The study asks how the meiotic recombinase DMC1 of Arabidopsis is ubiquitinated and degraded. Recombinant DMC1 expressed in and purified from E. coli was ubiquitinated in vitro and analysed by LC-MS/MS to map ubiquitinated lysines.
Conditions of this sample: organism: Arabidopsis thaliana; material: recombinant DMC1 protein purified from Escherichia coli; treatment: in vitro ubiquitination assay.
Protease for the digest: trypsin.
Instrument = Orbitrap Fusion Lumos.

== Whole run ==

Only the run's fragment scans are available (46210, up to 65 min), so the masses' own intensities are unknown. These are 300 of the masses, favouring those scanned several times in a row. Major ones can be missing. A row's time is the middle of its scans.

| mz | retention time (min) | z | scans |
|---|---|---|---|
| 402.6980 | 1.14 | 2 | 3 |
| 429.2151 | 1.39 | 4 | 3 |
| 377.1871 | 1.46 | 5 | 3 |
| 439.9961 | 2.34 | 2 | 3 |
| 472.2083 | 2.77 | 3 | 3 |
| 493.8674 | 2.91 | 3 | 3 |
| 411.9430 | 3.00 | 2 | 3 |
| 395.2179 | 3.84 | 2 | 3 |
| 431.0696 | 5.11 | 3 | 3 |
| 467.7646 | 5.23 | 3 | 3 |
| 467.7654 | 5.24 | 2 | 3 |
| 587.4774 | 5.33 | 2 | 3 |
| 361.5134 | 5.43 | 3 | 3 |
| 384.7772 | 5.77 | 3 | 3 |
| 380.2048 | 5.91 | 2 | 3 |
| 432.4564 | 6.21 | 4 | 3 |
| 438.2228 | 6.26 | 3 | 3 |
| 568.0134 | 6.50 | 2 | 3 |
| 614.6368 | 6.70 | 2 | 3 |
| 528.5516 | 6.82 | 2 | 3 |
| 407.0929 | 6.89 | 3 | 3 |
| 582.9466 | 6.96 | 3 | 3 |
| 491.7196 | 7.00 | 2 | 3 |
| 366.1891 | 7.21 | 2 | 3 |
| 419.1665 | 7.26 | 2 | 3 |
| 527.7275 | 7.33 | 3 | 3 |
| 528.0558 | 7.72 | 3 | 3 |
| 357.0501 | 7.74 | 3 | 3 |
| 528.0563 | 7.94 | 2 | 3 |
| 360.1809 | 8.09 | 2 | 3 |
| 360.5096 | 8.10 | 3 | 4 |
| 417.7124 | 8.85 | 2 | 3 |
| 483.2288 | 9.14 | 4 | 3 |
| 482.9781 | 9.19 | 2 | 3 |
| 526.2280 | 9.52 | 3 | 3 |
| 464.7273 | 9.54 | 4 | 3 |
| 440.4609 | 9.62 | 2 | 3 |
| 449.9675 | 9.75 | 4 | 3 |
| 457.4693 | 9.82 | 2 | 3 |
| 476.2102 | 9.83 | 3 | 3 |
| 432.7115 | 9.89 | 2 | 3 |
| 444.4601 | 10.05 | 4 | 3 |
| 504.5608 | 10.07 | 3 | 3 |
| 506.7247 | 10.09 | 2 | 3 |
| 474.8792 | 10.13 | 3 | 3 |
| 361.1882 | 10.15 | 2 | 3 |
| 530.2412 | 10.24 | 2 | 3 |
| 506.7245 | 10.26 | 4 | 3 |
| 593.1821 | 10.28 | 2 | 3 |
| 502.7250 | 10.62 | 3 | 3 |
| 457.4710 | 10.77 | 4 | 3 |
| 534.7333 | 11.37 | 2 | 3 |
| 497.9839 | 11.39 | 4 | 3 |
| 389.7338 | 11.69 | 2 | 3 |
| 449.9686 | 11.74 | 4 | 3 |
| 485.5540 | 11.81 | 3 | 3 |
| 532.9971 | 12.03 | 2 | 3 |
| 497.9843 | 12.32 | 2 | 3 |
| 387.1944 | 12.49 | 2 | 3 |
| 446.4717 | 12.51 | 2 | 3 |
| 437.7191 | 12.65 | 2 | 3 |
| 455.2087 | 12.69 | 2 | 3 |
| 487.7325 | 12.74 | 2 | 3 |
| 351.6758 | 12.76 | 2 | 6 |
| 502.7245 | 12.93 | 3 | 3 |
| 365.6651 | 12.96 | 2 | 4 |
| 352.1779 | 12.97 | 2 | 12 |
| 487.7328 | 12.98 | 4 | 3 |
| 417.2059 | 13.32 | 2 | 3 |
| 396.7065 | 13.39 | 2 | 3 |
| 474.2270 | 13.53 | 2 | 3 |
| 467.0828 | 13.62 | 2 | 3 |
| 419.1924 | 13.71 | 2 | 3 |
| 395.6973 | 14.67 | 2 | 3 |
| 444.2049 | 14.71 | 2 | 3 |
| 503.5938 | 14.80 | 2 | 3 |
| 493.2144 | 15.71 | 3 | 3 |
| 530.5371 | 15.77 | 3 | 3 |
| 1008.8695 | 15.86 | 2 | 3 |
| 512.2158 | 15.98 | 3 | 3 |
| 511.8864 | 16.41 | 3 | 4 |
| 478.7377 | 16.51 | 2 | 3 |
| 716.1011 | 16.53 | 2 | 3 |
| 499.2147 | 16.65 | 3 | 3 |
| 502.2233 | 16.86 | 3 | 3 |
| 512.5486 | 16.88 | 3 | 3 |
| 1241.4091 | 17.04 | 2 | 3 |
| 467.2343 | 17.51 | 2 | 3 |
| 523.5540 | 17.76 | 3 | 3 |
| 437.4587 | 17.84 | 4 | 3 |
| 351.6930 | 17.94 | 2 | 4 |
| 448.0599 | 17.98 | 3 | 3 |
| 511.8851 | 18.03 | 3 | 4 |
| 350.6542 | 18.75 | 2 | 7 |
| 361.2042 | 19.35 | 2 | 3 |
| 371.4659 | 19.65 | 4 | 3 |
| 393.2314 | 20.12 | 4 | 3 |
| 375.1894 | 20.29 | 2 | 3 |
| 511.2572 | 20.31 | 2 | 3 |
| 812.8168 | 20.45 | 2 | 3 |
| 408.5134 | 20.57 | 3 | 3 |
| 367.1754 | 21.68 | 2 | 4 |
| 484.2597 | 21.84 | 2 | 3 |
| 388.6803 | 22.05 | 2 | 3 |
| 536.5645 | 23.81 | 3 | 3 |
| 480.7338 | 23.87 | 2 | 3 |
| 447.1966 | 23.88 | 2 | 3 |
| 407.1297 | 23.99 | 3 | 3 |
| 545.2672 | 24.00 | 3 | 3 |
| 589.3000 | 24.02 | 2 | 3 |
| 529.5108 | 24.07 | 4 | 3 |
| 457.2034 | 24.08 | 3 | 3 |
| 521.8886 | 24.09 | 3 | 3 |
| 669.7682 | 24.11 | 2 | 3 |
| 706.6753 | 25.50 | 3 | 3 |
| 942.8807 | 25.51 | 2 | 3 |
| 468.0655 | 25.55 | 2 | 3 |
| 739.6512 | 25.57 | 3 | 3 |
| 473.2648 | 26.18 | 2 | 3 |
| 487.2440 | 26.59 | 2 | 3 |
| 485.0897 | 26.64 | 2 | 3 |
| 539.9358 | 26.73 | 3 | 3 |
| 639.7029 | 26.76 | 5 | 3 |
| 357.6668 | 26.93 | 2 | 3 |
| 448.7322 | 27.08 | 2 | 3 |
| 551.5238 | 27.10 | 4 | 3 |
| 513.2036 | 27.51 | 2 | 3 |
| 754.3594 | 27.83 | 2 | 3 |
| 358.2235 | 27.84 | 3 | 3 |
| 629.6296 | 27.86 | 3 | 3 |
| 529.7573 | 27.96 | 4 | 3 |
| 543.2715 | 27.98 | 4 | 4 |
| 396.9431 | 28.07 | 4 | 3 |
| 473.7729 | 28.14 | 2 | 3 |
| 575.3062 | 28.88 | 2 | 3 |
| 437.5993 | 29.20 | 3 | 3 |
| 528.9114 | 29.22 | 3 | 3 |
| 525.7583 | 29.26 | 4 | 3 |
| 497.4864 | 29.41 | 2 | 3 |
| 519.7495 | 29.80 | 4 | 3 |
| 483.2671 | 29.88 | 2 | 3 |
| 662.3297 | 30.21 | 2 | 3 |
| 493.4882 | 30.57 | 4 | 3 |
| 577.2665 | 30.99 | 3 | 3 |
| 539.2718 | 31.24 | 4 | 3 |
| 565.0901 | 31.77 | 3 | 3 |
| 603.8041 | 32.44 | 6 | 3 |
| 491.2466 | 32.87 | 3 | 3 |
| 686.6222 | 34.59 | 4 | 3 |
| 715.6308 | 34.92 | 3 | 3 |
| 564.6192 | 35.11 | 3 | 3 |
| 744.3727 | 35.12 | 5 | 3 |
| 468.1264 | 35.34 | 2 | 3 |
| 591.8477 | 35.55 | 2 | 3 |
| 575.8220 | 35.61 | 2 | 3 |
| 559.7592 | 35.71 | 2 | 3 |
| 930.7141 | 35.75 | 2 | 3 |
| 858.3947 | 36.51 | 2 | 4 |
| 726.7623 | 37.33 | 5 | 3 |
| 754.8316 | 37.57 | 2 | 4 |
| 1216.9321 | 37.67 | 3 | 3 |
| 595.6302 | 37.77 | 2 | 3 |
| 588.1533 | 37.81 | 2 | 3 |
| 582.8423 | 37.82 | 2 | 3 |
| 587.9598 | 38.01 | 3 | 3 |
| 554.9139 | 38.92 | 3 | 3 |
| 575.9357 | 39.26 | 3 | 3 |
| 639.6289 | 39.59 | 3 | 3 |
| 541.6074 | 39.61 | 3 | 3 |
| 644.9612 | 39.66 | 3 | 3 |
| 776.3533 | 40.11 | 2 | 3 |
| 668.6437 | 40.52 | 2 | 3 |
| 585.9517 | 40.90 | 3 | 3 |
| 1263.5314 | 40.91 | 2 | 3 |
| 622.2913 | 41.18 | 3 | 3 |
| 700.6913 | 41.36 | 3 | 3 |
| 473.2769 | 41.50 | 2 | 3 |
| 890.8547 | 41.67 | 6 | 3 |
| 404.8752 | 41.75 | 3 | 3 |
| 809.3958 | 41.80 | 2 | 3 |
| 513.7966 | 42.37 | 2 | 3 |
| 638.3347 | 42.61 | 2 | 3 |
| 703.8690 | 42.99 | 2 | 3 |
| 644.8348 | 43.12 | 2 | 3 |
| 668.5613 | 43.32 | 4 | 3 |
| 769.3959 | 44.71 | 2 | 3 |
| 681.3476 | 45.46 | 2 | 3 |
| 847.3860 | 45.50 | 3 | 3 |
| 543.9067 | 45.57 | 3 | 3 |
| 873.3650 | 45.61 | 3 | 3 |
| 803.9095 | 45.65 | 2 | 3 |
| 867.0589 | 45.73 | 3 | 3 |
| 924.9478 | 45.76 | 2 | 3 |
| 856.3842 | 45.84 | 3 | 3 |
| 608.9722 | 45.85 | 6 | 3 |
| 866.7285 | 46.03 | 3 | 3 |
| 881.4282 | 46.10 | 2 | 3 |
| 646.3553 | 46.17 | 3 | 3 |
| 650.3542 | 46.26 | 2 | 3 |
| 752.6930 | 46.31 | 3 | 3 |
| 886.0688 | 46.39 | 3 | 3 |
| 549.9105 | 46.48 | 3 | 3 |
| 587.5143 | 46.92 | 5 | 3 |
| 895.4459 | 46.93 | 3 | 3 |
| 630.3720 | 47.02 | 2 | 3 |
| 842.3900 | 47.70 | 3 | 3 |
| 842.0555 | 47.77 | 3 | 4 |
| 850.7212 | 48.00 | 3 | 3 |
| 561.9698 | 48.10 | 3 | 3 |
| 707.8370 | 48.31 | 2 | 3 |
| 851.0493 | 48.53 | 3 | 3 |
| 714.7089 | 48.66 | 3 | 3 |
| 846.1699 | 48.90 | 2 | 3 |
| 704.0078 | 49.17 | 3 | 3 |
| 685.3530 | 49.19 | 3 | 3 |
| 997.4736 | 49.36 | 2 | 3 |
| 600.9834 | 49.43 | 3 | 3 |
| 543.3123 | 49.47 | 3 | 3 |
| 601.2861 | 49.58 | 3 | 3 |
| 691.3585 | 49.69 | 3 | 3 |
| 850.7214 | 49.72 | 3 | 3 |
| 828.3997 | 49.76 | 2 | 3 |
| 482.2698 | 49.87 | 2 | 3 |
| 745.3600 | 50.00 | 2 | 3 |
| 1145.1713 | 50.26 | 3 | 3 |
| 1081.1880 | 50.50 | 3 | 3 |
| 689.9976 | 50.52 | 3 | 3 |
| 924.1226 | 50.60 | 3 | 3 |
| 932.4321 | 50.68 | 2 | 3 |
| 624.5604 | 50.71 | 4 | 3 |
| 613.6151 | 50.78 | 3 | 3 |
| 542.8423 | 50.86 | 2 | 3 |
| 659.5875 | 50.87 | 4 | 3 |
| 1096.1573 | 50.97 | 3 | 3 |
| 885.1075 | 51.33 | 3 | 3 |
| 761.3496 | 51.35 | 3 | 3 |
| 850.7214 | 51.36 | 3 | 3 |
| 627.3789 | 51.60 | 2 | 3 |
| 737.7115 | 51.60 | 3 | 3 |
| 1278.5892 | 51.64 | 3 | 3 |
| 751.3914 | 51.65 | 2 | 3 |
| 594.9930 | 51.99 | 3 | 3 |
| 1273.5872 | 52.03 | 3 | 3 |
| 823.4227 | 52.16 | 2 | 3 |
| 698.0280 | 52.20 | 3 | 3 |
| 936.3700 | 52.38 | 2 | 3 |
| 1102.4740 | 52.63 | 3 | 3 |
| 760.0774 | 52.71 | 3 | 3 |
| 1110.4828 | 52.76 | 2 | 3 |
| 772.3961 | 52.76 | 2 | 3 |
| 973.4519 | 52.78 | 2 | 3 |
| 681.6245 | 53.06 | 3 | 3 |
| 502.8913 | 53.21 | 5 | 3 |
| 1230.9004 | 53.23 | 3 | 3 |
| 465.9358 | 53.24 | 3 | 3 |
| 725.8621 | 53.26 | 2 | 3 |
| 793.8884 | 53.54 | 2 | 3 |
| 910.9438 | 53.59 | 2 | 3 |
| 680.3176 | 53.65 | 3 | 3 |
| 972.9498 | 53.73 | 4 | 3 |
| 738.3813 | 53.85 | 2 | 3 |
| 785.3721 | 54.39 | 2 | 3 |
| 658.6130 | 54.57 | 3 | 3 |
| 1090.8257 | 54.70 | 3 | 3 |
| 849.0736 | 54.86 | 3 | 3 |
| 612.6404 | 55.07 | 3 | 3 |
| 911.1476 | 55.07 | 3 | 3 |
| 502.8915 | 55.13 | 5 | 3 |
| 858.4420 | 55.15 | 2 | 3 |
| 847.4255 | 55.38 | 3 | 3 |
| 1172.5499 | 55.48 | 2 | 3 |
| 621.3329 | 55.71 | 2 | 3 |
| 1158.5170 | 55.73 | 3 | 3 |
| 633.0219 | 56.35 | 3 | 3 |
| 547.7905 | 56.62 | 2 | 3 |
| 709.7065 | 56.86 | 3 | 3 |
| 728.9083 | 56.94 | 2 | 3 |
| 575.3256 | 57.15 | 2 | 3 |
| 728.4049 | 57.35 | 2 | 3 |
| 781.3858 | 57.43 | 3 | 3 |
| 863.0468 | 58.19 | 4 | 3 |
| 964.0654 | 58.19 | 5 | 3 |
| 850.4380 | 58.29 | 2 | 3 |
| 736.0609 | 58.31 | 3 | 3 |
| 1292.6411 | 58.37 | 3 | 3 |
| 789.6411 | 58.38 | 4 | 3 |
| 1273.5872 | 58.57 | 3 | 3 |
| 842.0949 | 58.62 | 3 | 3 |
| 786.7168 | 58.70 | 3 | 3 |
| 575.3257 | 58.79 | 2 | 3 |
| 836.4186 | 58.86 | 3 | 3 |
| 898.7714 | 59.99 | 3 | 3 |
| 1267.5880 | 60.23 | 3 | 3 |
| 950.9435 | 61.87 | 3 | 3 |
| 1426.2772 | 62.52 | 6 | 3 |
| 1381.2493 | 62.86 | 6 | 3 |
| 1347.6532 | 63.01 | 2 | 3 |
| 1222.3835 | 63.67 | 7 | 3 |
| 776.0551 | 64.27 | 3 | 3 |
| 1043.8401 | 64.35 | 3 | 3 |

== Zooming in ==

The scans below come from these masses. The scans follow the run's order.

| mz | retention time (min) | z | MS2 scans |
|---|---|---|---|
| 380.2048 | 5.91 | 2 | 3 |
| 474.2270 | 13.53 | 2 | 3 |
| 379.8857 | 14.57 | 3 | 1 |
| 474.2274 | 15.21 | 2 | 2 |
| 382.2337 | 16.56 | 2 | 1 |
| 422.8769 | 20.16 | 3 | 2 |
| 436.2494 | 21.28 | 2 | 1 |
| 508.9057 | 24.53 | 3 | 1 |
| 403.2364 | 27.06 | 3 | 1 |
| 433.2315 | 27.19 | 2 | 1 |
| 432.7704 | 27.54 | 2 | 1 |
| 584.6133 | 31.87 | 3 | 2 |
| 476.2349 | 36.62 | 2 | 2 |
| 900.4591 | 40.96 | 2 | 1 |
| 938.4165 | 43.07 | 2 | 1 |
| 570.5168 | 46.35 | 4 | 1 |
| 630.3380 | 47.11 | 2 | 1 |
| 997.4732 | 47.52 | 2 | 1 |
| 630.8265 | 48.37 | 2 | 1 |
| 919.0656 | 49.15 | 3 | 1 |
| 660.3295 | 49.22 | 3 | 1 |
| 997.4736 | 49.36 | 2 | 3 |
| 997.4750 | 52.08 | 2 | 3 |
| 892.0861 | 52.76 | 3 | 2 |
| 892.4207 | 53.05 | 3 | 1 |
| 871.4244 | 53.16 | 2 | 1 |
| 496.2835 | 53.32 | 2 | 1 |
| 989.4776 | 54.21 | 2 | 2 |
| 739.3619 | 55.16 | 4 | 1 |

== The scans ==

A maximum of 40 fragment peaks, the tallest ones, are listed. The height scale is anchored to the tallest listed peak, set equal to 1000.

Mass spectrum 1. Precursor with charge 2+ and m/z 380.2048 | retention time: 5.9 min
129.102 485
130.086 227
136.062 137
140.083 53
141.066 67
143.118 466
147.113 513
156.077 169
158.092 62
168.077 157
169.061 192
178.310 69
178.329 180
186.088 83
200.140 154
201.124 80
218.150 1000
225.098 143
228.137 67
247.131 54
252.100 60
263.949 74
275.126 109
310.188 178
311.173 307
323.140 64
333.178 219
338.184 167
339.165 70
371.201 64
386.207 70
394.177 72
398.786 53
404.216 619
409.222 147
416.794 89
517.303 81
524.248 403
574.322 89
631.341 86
Possible sequences:
#1 QGGIADAK: 0.99
Annotation: 218.150 -> y2+ | 404.216 -> y4+ | 147.113 -> y1+ | 129.102 -> y1-H2O+ | 524.248 -> b6-H2O+ | 130.086 -> y1-NH3+ | 333.178 -> y3+ | 169.061 -> b2-NH3+ | 338.184 -> b4-H2O+ | 168.077 -> b2-H2O+ | 200.140 -> y2-H2O+ | 409.222 -> b5-H2O+ | 225.098 -> b3-H2O+ | 574.322 -> y6+ | 631.341 -> y7+ | 186.088 -> b2+ | 517.303 -> y5+ | 201.124 -> y2-NH3+ | 386.207 -> y4-H2O+ | 339.165 -> b4-NH3+ | 228.137 -> internal GGI | 371.201 -> prec-H2O++ | 158.092 -> a2+

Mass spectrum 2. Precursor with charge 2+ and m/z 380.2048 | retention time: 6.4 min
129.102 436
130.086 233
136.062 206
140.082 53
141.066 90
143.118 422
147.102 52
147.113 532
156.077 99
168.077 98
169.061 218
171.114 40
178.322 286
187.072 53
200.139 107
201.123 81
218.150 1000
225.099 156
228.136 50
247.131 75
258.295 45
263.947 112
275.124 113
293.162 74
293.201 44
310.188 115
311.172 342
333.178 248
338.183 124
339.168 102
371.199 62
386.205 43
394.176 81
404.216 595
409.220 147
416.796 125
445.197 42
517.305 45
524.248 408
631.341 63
The same precursor as scan 1. Shared peaks include that scan's y1+, y2+, y3+, y4+, y5+ and y7+.
Possible sequences:
#1 QGGIADAK: 0.99
Annotation: 218.150 -> y2+ | 404.216 -> y4+ | 147.113 -> y1+ | 129.102 -> y1-H2O+ | 143.118 -> internal GI-CO | 524.248 -> b6-H2O+ | 333.178 -> y3+ | 130.086 -> y1-NH3+ | 169.061 -> b2-NH3+ | 225.099 -> b3-H2O+ | 409.220 -> b5-H2O+ | 338.183 -> b4-H2O+ | 200.139 -> y2-H2O+ | 339.168 -> b4-NH3+ | 168.077 -> b2-H2O+ | 201.123 -> y2-NH3+ | 631.341 -> y7+ | 371.199 -> prec-H2O++ | 187.072 -> internal AD | 228.136 -> internal GGI | 517.305 -> y5+ | 386.205 -> y4-H2O+ | 171.114 -> internal GI

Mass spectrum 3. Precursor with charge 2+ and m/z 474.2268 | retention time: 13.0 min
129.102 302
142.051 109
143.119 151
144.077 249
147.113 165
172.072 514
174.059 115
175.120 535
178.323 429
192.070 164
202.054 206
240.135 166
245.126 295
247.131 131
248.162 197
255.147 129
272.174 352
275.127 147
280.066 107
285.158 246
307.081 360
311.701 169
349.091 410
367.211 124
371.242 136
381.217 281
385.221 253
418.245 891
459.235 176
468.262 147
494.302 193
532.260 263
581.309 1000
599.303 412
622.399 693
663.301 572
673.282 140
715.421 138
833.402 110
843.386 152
Possible sequences:
#1 NGLMM[+15.9949]HTK: 0.98
Annotation: 663.301 -> y5+ | 172.072 -> b2+ | 599.303 -> y5-CH4SO+ | 129.102 -> y1-H2O+ | 532.260 -> y4+ | 385.221 -> y3+ | 144.077 -> a2+ | 285.158 -> b3+ | 248.162 -> y2+ | 147.113 -> y1+ | 468.262 -> y4-CH4SO+ | 367.211 -> y3-H2O+ | 833.402 -> y7+

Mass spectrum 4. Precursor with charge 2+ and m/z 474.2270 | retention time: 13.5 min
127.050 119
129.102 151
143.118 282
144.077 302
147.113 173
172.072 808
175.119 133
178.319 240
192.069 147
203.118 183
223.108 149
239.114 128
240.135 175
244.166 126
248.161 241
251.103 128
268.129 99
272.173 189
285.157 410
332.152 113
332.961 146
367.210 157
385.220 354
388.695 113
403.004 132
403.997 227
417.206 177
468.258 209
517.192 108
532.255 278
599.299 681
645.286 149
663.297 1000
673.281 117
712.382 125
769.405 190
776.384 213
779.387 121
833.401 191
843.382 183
The same precursor as scan 3. The peaks in common include scan 3's b2+, b3+, y1+, y2+, y3+, y4+, y5+ and y7+.
Possible sequences:
#1 NGLMM[+15.9949]HTK: 0.99
Annotation: 663.297 -> y5+ | 172.072 -> b2+ | 599.299 -> y5-CH4SO+ | 285.157 -> b3+ | 385.220 -> y3+ | 144.077 -> a2+ | 532.255 -> y4+ | 248.161 -> y2+ | 776.384 -> y6+ | 468.258 -> y4-CH4SO+ | 833.401 -> y7+ | 769.405 -> y7-CH4SO+ | 417.206 -> y7++ | 147.113 -> y1+ | 367.210 -> y3-H2O+ | 129.102 -> y1-H2O+ | 645.286 -> y5-H2O+ | 239.114 -> internal HT | 712.382 -> y6-CH4SO+ | 388.695 -> y6++ | 332.152 -> y5++ | 517.192 -> internal MM[+15.9949]HT | 268.129 -> b3-NH3+

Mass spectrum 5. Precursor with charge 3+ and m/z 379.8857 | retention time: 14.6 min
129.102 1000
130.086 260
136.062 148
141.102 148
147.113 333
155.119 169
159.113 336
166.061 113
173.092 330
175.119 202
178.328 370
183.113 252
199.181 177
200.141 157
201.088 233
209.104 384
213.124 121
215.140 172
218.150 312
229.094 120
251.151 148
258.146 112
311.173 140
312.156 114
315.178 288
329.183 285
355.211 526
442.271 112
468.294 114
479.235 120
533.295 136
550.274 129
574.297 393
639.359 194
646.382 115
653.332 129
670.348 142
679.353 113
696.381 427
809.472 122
Possible sequences:
#1 KAELGGNIHAK: 0.99
Annotation: 129.102 -> y1-H2O+ | 355.211 -> y3+ | 696.381 -> y7+ | 209.104 -> internal HA | 147.113 -> y1+ | 173.092 -> internal AE-CO | 218.150 -> y2+ | 329.183 -> b3+ | 130.086 -> y1-NH3+ | 183.113 -> b2-NH3+ | 201.088 -> internal AE | 639.359 -> y6+ | 200.141 -> b2+ | 251.151 -> internal IH | 670.348 -> b7+ | 311.173 -> b3-H2O+ | 653.332 -> b7-NH3+ | 809.472 -> y8+ | 213.124 -> b4-NH3++ | 229.094 -> internal GGN | 468.294 -> y4+ | 312.156 -> b3-NH3+ | 679.353 -> y7-NH3+ | 442.271 -> b4+

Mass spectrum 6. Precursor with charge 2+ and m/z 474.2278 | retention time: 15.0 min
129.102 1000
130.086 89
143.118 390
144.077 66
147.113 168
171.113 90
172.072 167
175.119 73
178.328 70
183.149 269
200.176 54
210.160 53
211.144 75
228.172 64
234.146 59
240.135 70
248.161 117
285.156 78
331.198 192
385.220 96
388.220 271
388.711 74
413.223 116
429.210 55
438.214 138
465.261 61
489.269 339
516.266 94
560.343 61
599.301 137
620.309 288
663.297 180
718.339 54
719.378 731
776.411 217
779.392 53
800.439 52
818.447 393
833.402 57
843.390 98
Same precursor as scan 4. A modification may sit on another residue here, which would move the fragments between the two sites. The peaks in common include scan 4's b2+, b3+, y1+, y2+, y3+, y5+ and y7+.
Possible sequences:
#1 NGLM[+15.9949]MHTK: 0.85
#2 NGLMM[+15.9949]HTK: 0.10
Same sequence; the site is what is uncertain.
Annotation (best match): 129.102 -> y1-H2O+ | 663.297 -> y5+ | 147.113 -> y1+ | 172.072 -> b2+ | 599.301 -> y5-CH4SO+ | 248.161 -> y2+ | 385.220 -> y3+ | 516.266 -> y4+ | 130.086 -> y1-NH3+ | 285.156 -> b3+ | 144.077 -> a2+ | 833.402 -> y7+

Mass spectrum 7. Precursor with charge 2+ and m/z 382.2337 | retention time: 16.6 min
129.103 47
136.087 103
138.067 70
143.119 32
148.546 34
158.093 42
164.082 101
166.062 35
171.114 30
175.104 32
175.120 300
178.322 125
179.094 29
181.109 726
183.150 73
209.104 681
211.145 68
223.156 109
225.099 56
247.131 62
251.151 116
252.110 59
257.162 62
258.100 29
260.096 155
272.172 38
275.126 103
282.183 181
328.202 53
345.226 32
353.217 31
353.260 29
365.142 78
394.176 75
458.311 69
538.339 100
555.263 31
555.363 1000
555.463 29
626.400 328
Possible sequences:
#1 HAPLAVR: 0.99
Annotation: 555.363 -> y5+ | 181.109 -> a2+ | 209.104 -> b2+ | 626.400 -> y6+ | 175.120 -> y1+ | 282.183 -> internal APL | 538.339 -> y5-NH3+ | 183.150 -> internal PL-CO | 458.311 -> y4+ | 211.145 -> internal PL | 257.162 -> y2-NH3+ | 328.202 -> y3-NH3+ | 158.093 -> y1-NH3+ | 345.226 -> y3+ | 143.119 -> internal AV-CO | 171.114 -> internal AV

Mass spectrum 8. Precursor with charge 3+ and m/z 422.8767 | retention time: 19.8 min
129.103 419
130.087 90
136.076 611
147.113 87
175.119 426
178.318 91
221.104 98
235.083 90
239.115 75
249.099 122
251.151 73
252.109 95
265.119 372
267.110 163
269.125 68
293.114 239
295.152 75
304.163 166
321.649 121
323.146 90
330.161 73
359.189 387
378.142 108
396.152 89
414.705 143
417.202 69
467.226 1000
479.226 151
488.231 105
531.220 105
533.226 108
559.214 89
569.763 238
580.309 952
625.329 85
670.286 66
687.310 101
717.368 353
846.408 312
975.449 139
Possible sequences:
#1 KYEEHLYER: 0.99
Annotation: 467.226 -> y3+ | 580.309 -> y4+ | 136.076 -> Imm-Y | 175.119 -> y1+ | 359.189 -> y5++ | 265.119 -> internal YE-CO | 717.368 -> y5+ | 846.408 -> y6+ | 293.114 -> internal YE | 569.763 -> y8++ | 304.163 -> y2+ | 267.110 -> internal EH | 479.226 -> y7-H2O++ | 414.705 -> y6-H2O++ | 975.449 -> y7+ | 249.099 -> internal EH-H2O | 533.226 -> b4-NH3+ | 378.142 -> internal EEH-H2O | 488.231 -> y7++ | 687.310 -> b5+ | 559.214 -> internal YEEH | 396.152 -> internal EEH | 239.115 -> internal EH-CO | 251.151 -> internal HL | 417.202 -> prec-NH3+++ | 670.286 -> b5-NH3+

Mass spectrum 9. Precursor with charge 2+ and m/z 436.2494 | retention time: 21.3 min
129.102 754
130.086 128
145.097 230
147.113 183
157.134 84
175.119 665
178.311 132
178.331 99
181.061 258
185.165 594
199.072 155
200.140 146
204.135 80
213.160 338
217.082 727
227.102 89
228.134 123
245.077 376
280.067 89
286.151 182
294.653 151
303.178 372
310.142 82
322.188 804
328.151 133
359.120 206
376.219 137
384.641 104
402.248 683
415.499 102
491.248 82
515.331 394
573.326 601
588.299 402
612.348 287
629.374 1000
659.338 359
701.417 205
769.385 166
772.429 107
Possible sequences:
#1 VLAPDTAGK: 0.99
Annotation: 129.102 -> y1-H2O+ | 185.165 -> a2+ | 588.299 -> y6+ | 659.338 -> y7+ | 213.160 -> b2+ | 147.113 -> y1+ | 294.653 -> y6++ | 376.219 -> y4+ | 130.086 -> y1-NH3+ | 491.248 -> y5+ | 204.135 -> y2+

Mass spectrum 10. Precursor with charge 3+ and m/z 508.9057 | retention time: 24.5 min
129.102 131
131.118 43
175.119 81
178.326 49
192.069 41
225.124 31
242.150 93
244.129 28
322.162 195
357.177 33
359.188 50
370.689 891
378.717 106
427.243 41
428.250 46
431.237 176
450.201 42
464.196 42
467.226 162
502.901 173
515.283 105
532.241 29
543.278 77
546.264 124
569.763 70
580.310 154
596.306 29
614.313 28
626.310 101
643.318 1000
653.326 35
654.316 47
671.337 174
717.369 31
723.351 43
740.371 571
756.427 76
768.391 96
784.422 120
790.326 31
Against scan 8, this peptide measures about 258.09 Da heavier. Recurring here: scan 8's y1+, y3+, y4+, y5+, y5++ and y8++.
Possible sequences:
#1 EEKYEEHLYER: 0.99
Annotation: 502.901 -> prec-H2O+++ | 467.226 -> y3+ | 580.310 -> y4+ | 175.119 -> y1+ | 569.763 -> y8++ | 359.188 -> y5++ | 464.196 -> b7-H2O++ | 450.201 -> y3-NH3+ | 790.326 -> b6-H2O+ | 717.369 -> y5+ | 532.241 -> b4-H2O+

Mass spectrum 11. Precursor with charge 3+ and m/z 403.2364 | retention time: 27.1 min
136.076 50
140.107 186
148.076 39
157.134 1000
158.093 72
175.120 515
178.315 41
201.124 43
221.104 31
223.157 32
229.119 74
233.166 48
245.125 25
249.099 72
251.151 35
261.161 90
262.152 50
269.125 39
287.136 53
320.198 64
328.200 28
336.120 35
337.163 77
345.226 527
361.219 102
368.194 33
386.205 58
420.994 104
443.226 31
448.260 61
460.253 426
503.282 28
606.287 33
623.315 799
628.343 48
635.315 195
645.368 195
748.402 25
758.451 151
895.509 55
Possible sequences:
#1 LAQHLGQVVSR: 0.99
Annotation: 157.134 -> a2+ | 175.120 -> y1+ | 645.368 -> y6+ | 758.451 -> y7+ | 361.219 -> y3+ | 337.163 -> internal AQH | 158.093 -> y1-NH3+ | 448.260 -> y8++ | 895.509 -> y8+ | 262.152 -> y2+ | 628.343 -> y6-NH3+ | 251.151 -> internal HL | 223.157 -> internal HL-CO | 503.282 -> y9-H2O++ | 245.125 -> y2-NH3+ | 748.402 -> b7+

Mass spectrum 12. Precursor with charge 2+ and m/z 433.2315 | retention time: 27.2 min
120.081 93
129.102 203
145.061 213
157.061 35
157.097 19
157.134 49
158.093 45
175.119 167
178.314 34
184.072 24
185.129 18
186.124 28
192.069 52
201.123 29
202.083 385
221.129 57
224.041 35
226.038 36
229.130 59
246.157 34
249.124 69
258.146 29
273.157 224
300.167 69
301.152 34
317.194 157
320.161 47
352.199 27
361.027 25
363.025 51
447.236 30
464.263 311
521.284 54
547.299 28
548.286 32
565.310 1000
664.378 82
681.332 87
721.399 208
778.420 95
Possible sequences:
#1 SGGVTFAAR: 0.99
Annotation: 565.310 -> y5+ | 202.083 -> b3+ | 464.263 -> y4+ | 273.157 -> a4+ | 145.061 -> b2+ | 721.399 -> y7+ | 129.102 -> internal GV-CO | 175.119 -> y1+ | 317.194 -> y3+ | 778.420 -> y8+ | 120.081 -> Imm-F | 664.378 -> y6+ | 249.124 -> internal TF | 300.167 -> y3-NH3+ | 229.130 -> y2-NH3+ | 221.129 -> internal TF-CO | 320.161 -> internal TFA | 158.093 -> y1-NH3+ | 301.152 -> b4+ | 246.157 -> y2+ | 548.286 -> y5-NH3+ | 447.236 -> y4-NH3+ | 201.123 -> internal VT | 258.146 -> internal GVT | 547.299 -> y5-H2O+ | 352.199 -> y7-H2O++ | 184.072 -> b3-H2O+ | 157.097 -> internal GV

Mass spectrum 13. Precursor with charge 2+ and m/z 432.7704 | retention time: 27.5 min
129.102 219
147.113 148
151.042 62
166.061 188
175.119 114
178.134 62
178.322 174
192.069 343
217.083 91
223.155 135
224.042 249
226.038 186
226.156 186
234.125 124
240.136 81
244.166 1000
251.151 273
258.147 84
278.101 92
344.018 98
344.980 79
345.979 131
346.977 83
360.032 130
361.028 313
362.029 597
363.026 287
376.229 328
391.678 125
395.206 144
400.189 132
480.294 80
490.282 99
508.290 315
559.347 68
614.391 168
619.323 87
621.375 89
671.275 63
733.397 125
Possible sequences:
#1 LHGSLLPK: 0.99
Annotation: 244.166 -> y2+ | 376.229 -> y7++ | 508.290 -> b5+ | 251.151 -> b2+ | 129.102 -> y1-H2O+ | 226.156 -> y2-H2O+ | 614.391 -> y6+ | 147.113 -> y1+ | 395.206 -> b4+ | 223.155 -> a2+ | 490.282 -> b5-H2O+ | 621.375 -> b6+ | 258.147 -> internal GSL | 240.136 -> internal GSL-H2O | 480.294 -> a5+

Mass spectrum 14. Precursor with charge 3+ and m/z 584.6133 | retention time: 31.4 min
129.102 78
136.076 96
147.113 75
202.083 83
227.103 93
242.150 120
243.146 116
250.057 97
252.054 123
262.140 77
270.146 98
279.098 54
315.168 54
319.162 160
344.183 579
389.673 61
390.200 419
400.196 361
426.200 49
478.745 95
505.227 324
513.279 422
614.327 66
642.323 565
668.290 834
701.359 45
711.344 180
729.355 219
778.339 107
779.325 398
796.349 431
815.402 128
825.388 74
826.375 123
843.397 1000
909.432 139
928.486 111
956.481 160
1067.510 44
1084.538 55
Possible sequences:
#1 RQDIESNLQYDAGDK: 0.99
Annotation: 843.397 -> b7+ | 668.290 -> y6+ | 642.323 -> b5+ | 796.349 -> y7+ | 513.279 -> b4+ | 390.200 -> y4+ | 779.325 -> y7-NH3+ | 400.196 -> b3+ | 505.227 -> y5+ | 729.355 -> b6+ | 711.344 -> b6-H2O+ | 956.481 -> b8+ | 319.162 -> y3+ | 909.432 -> y8+ | 815.402 -> a7+ | 826.375 -> b7-NH3+ | 242.150 -> internal LQ | 928.486 -> a8+ | 778.339 -> y7-H2O+ | 136.076 -> Imm-Y | 478.745 -> b8++ | 202.083 -> internal SN | 129.102 -> y1-H2O+ | 262.140 -> y2+ | 147.113 -> y1+ | 825.388 -> b7-H2O+ | 614.327 -> a5+ | 389.673 -> y7-H2O++ | 1084.538 -> b9+ | 279.098 -> internal YD | 315.168 -> internal SNL | 701.359 -> a6+ | 1067.510 -> b9-NH3+

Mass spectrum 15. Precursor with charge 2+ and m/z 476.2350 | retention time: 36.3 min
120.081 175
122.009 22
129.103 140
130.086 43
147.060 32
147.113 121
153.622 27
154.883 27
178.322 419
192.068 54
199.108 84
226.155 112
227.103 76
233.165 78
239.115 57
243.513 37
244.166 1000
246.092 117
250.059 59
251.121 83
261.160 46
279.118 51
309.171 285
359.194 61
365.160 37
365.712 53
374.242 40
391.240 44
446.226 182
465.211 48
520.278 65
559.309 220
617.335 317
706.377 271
Possible sequences:
#1 GGMFISDPK: 0.99
Annotation: 244.166 -> y2+ | 706.377 -> y6+ | 559.309 -> y5+ | 446.226 -> y4+ | 120.081 -> Imm-F | 129.103 -> y1-H2O+ | 147.113 -> y1+ | 246.092 -> b3+ | 226.155 -> y2-H2O+ | 251.121 -> internal MF-CO | 233.165 -> internal FI-CO | 359.194 -> y3+ | 279.118 -> internal MF | 261.160 -> internal FI | 130.086 -> y1-NH3+

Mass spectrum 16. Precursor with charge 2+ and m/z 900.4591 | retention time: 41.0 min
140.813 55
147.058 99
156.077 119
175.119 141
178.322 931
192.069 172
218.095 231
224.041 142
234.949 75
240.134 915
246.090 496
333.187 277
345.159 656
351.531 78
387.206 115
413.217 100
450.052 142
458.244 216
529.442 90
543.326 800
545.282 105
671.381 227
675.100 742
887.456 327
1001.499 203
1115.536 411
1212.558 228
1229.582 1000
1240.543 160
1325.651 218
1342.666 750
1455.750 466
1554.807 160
Possible sequences:
#1 AC[+71.0371]VLLNNNSEQPIGTR: 0.99
Annotation: 1229.582 -> y11+ | 543.326 -> y5+ | 1342.666 -> y12+ | 345.159 -> b3+ | 246.090 -> b2+ | 1455.750 -> y13+ | 1115.536 -> y10+ | 887.456 -> y8+ | 333.187 -> y3+ | 218.095 -> a2+ | 1212.558 -> y11-NH3+ | 671.381 -> y6+ | 1325.651 -> y12-NH3+ | 458.244 -> b4+ | 1001.499 -> y9+ | 1554.807 -> y14+ | 175.119 -> y1+ | 387.206 -> internal C[+71.0371]VL

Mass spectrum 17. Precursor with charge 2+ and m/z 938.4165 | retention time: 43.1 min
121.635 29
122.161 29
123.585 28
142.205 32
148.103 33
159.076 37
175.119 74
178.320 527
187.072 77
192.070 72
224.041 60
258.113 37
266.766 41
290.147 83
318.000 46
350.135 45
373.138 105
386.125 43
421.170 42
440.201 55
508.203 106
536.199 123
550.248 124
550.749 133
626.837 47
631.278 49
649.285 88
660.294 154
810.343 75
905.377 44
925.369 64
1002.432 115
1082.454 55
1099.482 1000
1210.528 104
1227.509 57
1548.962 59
Possible sequences:
#1 DAEGYLQPPC[+71.0371]APGTDDR: 0.99
Annotation: 1099.482 -> y10+ | 660.294 -> y6+ | 550.749 -> y10++ iso1 | 550.248 -> y10++ | 536.199 -> b5+ | 1002.432 -> y9+ | 508.203 -> a5+ | 373.138 -> b4+ | 1210.528 -> y11-NH3+ | 649.285 -> b6+ | 290.147 -> y2+ | 187.072 -> b2+ | 175.119 -> y1+ | 1082.454 -> y10-NH3+ | 631.278 -> b6-H2O+ | 350.135 -> internal EGY | 905.377 -> y8+ | 421.170 -> internal AEGY | 159.076 -> a2+

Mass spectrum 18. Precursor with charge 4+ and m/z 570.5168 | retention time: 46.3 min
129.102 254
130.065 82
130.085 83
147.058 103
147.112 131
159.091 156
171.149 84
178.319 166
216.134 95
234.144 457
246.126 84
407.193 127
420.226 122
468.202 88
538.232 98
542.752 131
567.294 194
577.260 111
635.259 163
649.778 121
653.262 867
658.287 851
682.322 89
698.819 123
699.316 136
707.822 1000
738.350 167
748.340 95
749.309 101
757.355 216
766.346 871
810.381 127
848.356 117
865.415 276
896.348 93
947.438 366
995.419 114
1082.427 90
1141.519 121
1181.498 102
Possible sequences:
#1 KYDMDLVVC[+71.0371]GHHQDFWSK: 0.99
Annotation: 707.822 -> y11++ | 766.346 -> b6+ | 653.262 -> b5+ | 658.287 -> y10++ | 234.144 -> y2+ | 947.438 -> y7+ | 865.415 -> b7+ | 129.102 -> y1-H2O+ | 757.355 -> y12++ | 567.294 -> y4+ | 738.350 -> a6+ | 159.091 -> Imm-W | 699.316 -> y11-H2O++ iso1 | 147.112 -> y1+ | 542.752 -> y8++ | 407.193 -> b3+ | 810.381 -> y6+ | 698.819 -> y11-H2O++ | 420.226 -> y3+ | 649.778 -> y10-NH3++ | 1141.519 -> y9+ | 538.232 -> b4+ | 216.134 -> y2-H2O+ | 748.340 -> b6-H2O+ | 682.322 -> y5+ | 468.202 -> internal VC[+71.0371]GH | 130.085 -> y1-NH3+

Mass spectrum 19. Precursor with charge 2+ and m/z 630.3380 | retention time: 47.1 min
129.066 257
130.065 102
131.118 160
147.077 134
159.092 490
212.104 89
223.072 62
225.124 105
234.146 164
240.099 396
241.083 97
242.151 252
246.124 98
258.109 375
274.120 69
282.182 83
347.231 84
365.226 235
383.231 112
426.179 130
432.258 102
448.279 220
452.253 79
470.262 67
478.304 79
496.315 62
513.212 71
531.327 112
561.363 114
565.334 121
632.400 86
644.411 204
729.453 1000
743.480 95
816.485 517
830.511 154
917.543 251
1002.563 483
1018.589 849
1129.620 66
Possible sequences:
#1 EQWSPALTISK: 0.99
Annotation: 729.453 -> y7+ | 816.485 -> y8+ | 159.092 -> Imm-W | 1002.563 -> y9+ | 240.099 -> b2-H2O+ | 258.109 -> b2+ | 365.226 -> y7++ | 448.279 -> y4+ | 234.146 -> y2+ | 426.179 -> b3-H2O+ | 561.363 -> y5+ | 383.231 -> internal PALT | 246.124 -> internal WS-CO | 241.083 -> b2-NH3+ | 632.400 -> y6+ | 347.231 -> y3+ | 282.182 -> internal PAL | 513.212 -> b4-H2O+ | 274.120 -> internal WS | 496.315 -> internal PALTI

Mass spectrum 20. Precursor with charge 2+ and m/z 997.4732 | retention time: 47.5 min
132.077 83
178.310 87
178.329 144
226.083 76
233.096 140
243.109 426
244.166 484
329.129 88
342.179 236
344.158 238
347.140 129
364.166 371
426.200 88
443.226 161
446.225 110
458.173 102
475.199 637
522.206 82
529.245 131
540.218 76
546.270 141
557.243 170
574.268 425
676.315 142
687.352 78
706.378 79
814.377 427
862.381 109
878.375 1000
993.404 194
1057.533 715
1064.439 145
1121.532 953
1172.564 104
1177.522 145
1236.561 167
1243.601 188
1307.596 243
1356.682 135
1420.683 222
Against scan 15, this peptide measures about 1042.48 Da heavier. Recurring here: scan 15's y2+, y4+ and y6+.
Possible sequences:
#1 MTNQVIADPGGGM[+15.9949]FISDPK: 0.95
Annotation: 1121.532 -> y11+ | 1057.533 -> y11-CH4SO+ | 475.199 -> b4+ | 244.166 -> y2+ | 243.109 -> internal NQ | 574.268 -> b5+ | 1307.596 -> y13+ | 344.158 -> internal TNQ | 342.179 -> internal NQV | 1420.683 -> y14+ | 1243.601 -> y13-CH4SO+ | 557.243 -> b5-NH3+ | 1236.561 -> y12+ | 443.226 -> internal TNQV | 546.270 -> a5+ | 233.096 -> b2+ | 1356.682 -> y14-CH4SO+ | 347.140 -> b3+ | 446.225 -> y4+ | 1172.564 -> y12-CH4SO+ | 458.173 -> b4-NH3+ | 329.129 -> b3-H2O+ | 706.378 -> y6+ | 687.352 -> b6+

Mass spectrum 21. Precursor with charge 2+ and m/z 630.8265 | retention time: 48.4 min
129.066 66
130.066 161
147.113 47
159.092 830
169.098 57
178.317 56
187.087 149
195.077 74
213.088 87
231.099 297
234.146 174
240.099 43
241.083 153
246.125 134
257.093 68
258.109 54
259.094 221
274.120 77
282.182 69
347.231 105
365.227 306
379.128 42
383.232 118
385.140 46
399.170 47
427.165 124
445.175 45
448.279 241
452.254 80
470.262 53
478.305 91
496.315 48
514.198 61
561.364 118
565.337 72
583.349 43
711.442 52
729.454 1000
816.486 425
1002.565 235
Compared with scan 19, this peptide measures about 0.98 Da heavier. The peaks in common include that scan's y2+, y3+, y4+, y5+, y7+, y7++, y8+ and y9+. Moved by the same mass: that scan's b2+ to 259.094.
Possible sequences:
#1 EQ[+0.9840]WSPALTISK: 0.95
Annotation: 729.454 -> y7+ | 159.092 -> Imm-W | 816.486 -> y8+ | 365.227 -> y7++ | 231.099 -> a2+ | 448.279 -> y4+ | 1002.565 -> y9+ | 259.094 -> b2+ | 234.146 -> y2+ | 241.083 -> b2-H2O+ | 246.125 -> internal WS-CO | 427.165 -> b3-H2O+ | 383.232 -> internal PALT | 561.364 -> y5+ | 347.231 -> y3+ | 274.120 -> internal WS | 282.182 -> internal PAL | 514.198 -> b4-H2O+ | 169.098 -> internal PA | 711.442 -> y7-H2O+ | 496.315 -> internal PALTI | 147.113 -> y1+ | 445.175 -> b3+ | 583.349 -> internal PALTIS

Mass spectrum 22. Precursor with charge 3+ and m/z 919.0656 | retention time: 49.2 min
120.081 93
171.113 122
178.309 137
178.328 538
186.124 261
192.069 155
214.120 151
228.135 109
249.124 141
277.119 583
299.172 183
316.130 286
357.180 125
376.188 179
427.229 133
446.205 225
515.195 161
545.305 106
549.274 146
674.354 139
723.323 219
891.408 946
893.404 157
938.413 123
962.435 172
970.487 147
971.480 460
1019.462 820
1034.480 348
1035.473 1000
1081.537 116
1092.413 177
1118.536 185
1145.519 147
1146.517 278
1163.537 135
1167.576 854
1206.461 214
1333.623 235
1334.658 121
Possible sequences:
#1 NVGSFDNNDENVGSGMVGAPAC[+71.0371]GDVMK: 0.90
Annotation: 891.408 -> y8+ | 1019.462 -> y10+ | 186.124 -> a2+ | 446.205 -> y8++ | 723.323 -> y6+ | 1206.461 -> b11+ | 1118.536 -> y11+ | 1092.413 -> b10+ | 962.435 -> y9+ | 515.195 -> internal PAC[+71.0371]GD | 214.120 -> b2+ | 549.274 -> y5+ | 228.135 -> internal VGA | 120.081 -> Imm-F

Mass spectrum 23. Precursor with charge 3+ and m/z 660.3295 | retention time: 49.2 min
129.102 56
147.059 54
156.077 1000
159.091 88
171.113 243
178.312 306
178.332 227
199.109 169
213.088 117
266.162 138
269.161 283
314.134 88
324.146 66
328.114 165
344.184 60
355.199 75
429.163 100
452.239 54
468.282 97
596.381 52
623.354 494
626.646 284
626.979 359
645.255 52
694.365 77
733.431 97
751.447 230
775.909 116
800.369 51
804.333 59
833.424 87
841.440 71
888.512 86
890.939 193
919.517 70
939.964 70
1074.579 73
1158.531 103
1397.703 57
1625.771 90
Possible sequences:
#1 TPDDSFLEWHKPASVLH: 0.99
Annotation: 156.077 -> y1+ | 623.354 -> y6+ | 626.979 -> y16+++ iso1 | 626.646 -> y16+++ | 269.161 -> y2+ | 171.113 -> a2+ | 751.447 -> y7+ | 890.939 -> y15++ | 199.109 -> b2+ | 328.114 -> internal PDD | 266.162 -> internal HK | 213.088 -> internal PD | 775.909 -> y13++ | 429.163 -> b4+ | 733.431 -> y7-H2O+ | 468.282 -> internal PASVL | 159.091 -> Imm-W | 314.134 -> b3+ | 833.424 -> y14++ | 888.512 -> y8+ | 355.199 -> internal PASV | 1074.579 -> y9+ | 324.146 -> internal WH | 452.239 -> internal WHK | 645.255 -> b6-H2O+

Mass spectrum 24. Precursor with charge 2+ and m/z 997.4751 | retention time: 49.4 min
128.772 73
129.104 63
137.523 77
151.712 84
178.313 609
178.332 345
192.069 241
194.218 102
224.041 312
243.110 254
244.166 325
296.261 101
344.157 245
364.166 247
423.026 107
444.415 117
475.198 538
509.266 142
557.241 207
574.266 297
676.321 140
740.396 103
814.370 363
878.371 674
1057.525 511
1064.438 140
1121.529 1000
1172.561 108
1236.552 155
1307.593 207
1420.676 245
Same precursor as scan 20, but 2 min later. The peaks in common include scan 20's b4+, b5+, y2+, y11+, y12+, y13+ and y14+.
Possible sequences:
#1 MTNQVIADPGGGM[+15.9949]FISDPK: 0.85
Annotation: 1121.529 -> y11+ | 475.198 -> b4+ | 1057.525 -> y11-CH4SO+ | 244.166 -> y2+ | 574.266 -> b5+ | 344.157 -> internal TNQ | 1420.676 -> y14+ | 557.241 -> b5-NH3+ | 1307.593 -> y13+ | 1236.552 -> y12+ | 1172.561 -> y12-CH4SO+

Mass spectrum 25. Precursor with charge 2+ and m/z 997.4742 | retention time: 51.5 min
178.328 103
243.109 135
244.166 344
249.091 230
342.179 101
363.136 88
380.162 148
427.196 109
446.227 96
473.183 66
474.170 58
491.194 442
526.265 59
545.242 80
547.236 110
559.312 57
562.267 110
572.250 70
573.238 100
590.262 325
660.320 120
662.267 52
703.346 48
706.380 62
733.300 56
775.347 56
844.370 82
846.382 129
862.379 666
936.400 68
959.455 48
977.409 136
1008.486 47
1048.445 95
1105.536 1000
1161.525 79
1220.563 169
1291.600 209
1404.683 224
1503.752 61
Same precursor as scan 20, but 4 min later. A modification may sit on another residue here, which would move the fragments between the two sites. Shared peaks include scan 20's y2+, y4+ and y6+.
Possible sequences:
#1 M[+15.9949]TNQVIADPGGGMFISDPK: 0.99
Annotation: 1105.536 -> y11+ | 491.194 -> b4+ | 244.166 -> y2+ | 590.262 -> b5+ | 249.091 -> b2+ | 1404.683 -> y14+ | 1291.600 -> y13+ | 1220.563 -> y12+ | 243.109 -> internal NQ | 547.236 -> internal PGGGMF | 562.267 -> a5+ | 427.196 -> b4-CH4SO+ | 342.179 -> internal NQV | 573.238 -> b5-NH3+ | 446.227 -> y4+ | 363.136 -> b3+ | 572.250 -> b5-H2O+ | 473.183 -> b4-H2O+ | 706.380 -> y6+ | 1503.752 -> y15+ | 526.265 -> b5-CH4SO+ | 474.170 -> b4-NH3+ | 559.312 -> y5+ | 703.346 -> b6+ | 1008.486 -> y10+

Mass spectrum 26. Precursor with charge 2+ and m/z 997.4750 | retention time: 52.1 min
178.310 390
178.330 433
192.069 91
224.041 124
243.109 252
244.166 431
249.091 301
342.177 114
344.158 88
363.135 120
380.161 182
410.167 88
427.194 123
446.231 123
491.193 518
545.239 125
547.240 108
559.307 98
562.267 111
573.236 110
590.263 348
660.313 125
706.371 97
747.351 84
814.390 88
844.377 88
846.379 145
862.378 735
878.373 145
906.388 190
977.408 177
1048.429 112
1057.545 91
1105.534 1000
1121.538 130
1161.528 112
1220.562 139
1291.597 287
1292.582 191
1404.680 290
The same precursor as scan 25. The peaks in common include that scan's y2+, y4+, y5+, y6+, y11+, y12+, y13+ and y14+.
Possible sequences:
#1 M[+15.9949]TNQVIADPGGGMFISDPK: 0.99
Annotation: 1105.534 -> y11+ | 491.193 -> b4+ | 244.166 -> y2+ | 590.263 -> b5+ | 249.091 -> b2+ | 1404.680 -> y14+ | 1291.597 -> y13+ | 243.109 -> internal NQ | 1220.562 -> y12+ | 446.231 -> y4+ | 427.194 -> b4-CH4SO+ | 363.135 -> b3+ | 342.177 -> internal NQV | 562.267 -> a5+ | 573.236 -> b5-NH3+ | 559.307 -> y5+ | 706.371 -> y6+ | 344.158 -> internal TNQ

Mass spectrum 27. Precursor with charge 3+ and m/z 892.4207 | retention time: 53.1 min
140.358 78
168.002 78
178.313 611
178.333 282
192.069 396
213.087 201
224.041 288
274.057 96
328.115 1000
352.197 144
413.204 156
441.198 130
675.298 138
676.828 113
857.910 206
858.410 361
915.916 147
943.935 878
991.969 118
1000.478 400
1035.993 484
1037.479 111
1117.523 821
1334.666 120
Possible sequences:
#1 DPDIYAIGDC[+71.0371]ASC[+71.0371]PRPEGGFVPPR via the M+1 peak: 0.90
Annotation: 328.115 -> b3+ | 943.935 -> y17++ | 1117.523 -> y20++ | 1035.993 -> y19++ | 1000.478 -> y18++ | 858.410 -> y15++ iso1 | 857.910 -> y15++ | 213.087 -> b2+ | 413.204 -> a4+ | 352.197 -> y3-NH3+ | 675.298 -> b6+ | 441.198 -> b4+ | 991.969 -> y18-NH3++

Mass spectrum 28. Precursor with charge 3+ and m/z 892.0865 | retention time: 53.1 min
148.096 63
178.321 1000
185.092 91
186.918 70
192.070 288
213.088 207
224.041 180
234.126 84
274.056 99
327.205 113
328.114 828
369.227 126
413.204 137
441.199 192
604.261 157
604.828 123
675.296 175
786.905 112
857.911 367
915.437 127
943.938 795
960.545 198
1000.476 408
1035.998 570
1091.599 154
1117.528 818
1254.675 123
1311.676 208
Possible sequences:
#1 DPDIYAIGDC[+71.0371]ASC[+71.0371]PRPEGGFVPPR: 0.90
Annotation: 328.114 -> b3+ | 1117.528 -> y20++ | 943.938 -> y17++ | 1035.998 -> y19++ | 1000.476 -> y18++ | 857.911 -> y15++ | 213.088 -> b2+ | 441.199 -> b4+ | 675.296 -> b6+ | 604.261 -> b5+ | 413.204 -> a4+ | 915.437 -> y16++ | 369.227 -> y3+ | 604.828 -> y11++ | 185.092 -> a2+

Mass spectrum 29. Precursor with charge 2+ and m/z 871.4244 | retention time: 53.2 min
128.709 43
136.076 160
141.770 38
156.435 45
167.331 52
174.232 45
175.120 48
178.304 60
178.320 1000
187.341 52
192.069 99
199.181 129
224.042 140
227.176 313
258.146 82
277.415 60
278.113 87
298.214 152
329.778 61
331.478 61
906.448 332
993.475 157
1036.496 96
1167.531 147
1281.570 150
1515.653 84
Possible sequences:
#1 LLAYNC[+71.0371]SPSFNWQK: 0.90
Annotation: 906.448 -> y7+ | 227.176 -> b2+ | 136.076 -> Imm-Y | 993.475 -> y8+ | 298.214 -> b3+ | 1281.570 -> b11+ | 1167.531 -> b10+ | 199.181 -> a2+ | 278.113 -> internal YN | 1515.653 -> y12+ | 258.146 -> y2-NH3+

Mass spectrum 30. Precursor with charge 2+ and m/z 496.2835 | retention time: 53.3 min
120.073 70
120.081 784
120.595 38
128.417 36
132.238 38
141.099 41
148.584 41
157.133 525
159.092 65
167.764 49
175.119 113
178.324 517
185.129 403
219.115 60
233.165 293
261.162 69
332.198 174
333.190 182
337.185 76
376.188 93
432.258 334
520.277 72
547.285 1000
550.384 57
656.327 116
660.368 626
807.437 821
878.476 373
Possible sequences:
#1 LAFLDVTGR: 0.99
Annotation: 547.285 -> y5+ | 807.437 -> y7+ | 120.081 -> Imm-F | 660.368 -> y6+ | 157.133 -> a2+ | 185.129 -> b2+ | 878.476 -> y8+ | 432.258 -> y4+ | 233.165 -> internal FL-CO | 333.190 -> y3+ | 332.198 -> b3+ | 175.119 -> y1+ | 376.188 -> internal FLD | 261.162 -> internal FL | 219.115 -> internal AF

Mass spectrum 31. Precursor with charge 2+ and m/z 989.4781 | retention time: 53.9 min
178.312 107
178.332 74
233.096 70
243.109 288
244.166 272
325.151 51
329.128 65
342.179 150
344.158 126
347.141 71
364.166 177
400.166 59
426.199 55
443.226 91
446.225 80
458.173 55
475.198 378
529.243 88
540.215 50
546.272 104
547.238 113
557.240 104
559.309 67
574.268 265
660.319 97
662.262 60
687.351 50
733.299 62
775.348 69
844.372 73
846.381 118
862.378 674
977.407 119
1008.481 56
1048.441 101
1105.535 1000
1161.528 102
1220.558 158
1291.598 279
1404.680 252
Relative to scan 20, the neutral mass is about 15.99 Da lighter. Shared peaks include scan 20's b2+, b3+, b4+, b5+, b6+, y2+ and y4+. Moved by the same mass: that scan's y11+ to 1105.535, y12+ to 1220.558, y13+ to 1291.598, y14+ to 1404.680.
Possible sequences:
#1 MTNQVIADPGGGMFISDPK: 0.99
Annotation: 1105.535 -> y11+ | 475.198 -> b4+ | 243.109 -> internal NQ | 1291.598 -> y13+ | 244.166 -> y2+ | 574.268 -> b5+ | 1404.680 -> y14+ | 1220.558 -> y12+ | 342.179 -> internal NQV | 344.158 -> internal TNQ | 547.238 -> internal PGGGMF | 557.240 -> b5-NH3+ | 546.272 -> a5+ | 443.226 -> internal TNQV | 446.225 -> y4+ | 347.141 -> b3+ | 233.096 -> b2+ | 559.309 -> y5+ | 329.128 -> b3-H2O+ | 400.166 -> internal PGGGM | 1008.481 -> y10+ | 458.173 -> b4-NH3+ | 687.351 -> b6+

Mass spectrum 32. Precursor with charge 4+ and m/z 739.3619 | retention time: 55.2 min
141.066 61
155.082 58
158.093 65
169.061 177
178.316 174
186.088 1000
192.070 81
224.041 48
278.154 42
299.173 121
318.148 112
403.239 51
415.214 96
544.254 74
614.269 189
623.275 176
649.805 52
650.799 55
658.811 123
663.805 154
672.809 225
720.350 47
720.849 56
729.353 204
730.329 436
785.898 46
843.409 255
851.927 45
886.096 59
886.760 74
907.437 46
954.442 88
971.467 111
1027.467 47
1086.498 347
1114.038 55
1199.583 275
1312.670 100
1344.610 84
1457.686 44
Possible sequences:
#1 ANLPGYLGNC[+71.0371]HSSGTVILDQLGEEHMK: 0.90
Annotation: 186.088 -> b2+ | 730.329 -> y6+ | 1086.498 -> y9+ | 1199.583 -> y10+ | 843.409 -> y7+ | 169.061 -> b2-NH3+ | 299.173 -> b3+ | 318.148 -> internal PGY | 971.467 -> y8+ | 1312.670 -> y11+ | 415.214 -> y3+ | 954.442 -> y8-NH3+ | 544.254 -> y4+ | 158.093 -> a2+ | 886.096 -> y24+++ | 155.082 -> internal PG | 649.805 -> b12++ | 278.154 -> y2+

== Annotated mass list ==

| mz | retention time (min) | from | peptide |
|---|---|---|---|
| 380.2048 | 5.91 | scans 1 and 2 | QGGIADAK |
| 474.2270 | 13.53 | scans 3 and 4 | NGLMM[+15.9949]HTK |
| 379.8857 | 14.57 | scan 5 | KAELGGNIHAK |
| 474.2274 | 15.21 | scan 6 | NGLM[+15.9949]MHTK (site uncertain) |
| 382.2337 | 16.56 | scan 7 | HAPLAVR |
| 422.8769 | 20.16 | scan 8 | KYEEHLYER |
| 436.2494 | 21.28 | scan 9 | VLAPDTAGK |
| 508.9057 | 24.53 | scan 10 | EEKYEEHLYER |
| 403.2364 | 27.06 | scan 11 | LAQHLGQVVSR |
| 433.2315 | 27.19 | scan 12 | SGGVTFAAR |
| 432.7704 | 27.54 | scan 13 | LHGSLLPK |
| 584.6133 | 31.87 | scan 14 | RQDIESNLQYDAGDK |
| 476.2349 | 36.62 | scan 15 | GGMFISDPK |
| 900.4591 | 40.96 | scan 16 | AC[+71.0371]VLLNNNSEQPIGTR |
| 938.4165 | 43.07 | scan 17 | DAEGYLQPPC[+71.0371]APGTDDR |
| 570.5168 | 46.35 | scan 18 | KYDMDLVVC[+71.0371]GHHQDFWSK |
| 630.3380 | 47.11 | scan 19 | EQWSPALTISK |
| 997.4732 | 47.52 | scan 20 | MTNQVIADPGGGM[+15.9949]FISDPK |
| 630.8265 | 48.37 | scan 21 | EQ[+0.9840]WSPALTISK |
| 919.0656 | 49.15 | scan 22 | NVGSFDNNDENVGSGMVGAPAC[+71.0371]GDVMK |
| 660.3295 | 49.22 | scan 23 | TPDDSFLEWHKPASVLH |
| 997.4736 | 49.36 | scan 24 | MTNQVIADPGGGM[+15.9949]FISDPK |
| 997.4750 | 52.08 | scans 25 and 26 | M[+15.9949]TNQVIADPGGGMFISDPK |
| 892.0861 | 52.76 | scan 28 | DPDIYAIGDC[+71.0371]ASC[+71.0371]PRPEGGFVPPR |
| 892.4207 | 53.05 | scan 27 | DPDIYAIGDC[+71.0371]ASC[+71.0371]PRPEGGFVPPR via the M+1 peak |
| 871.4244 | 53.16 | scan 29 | LLAYNC[+71.0371]SPSFNWQK |
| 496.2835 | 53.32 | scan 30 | LAFLDVTGR |
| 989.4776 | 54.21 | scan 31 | MTNQVIADPGGGMFISDPK |
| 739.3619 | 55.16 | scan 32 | ANLPGYLGNC[+71.0371]HSSGTVILDQLGEEHMK |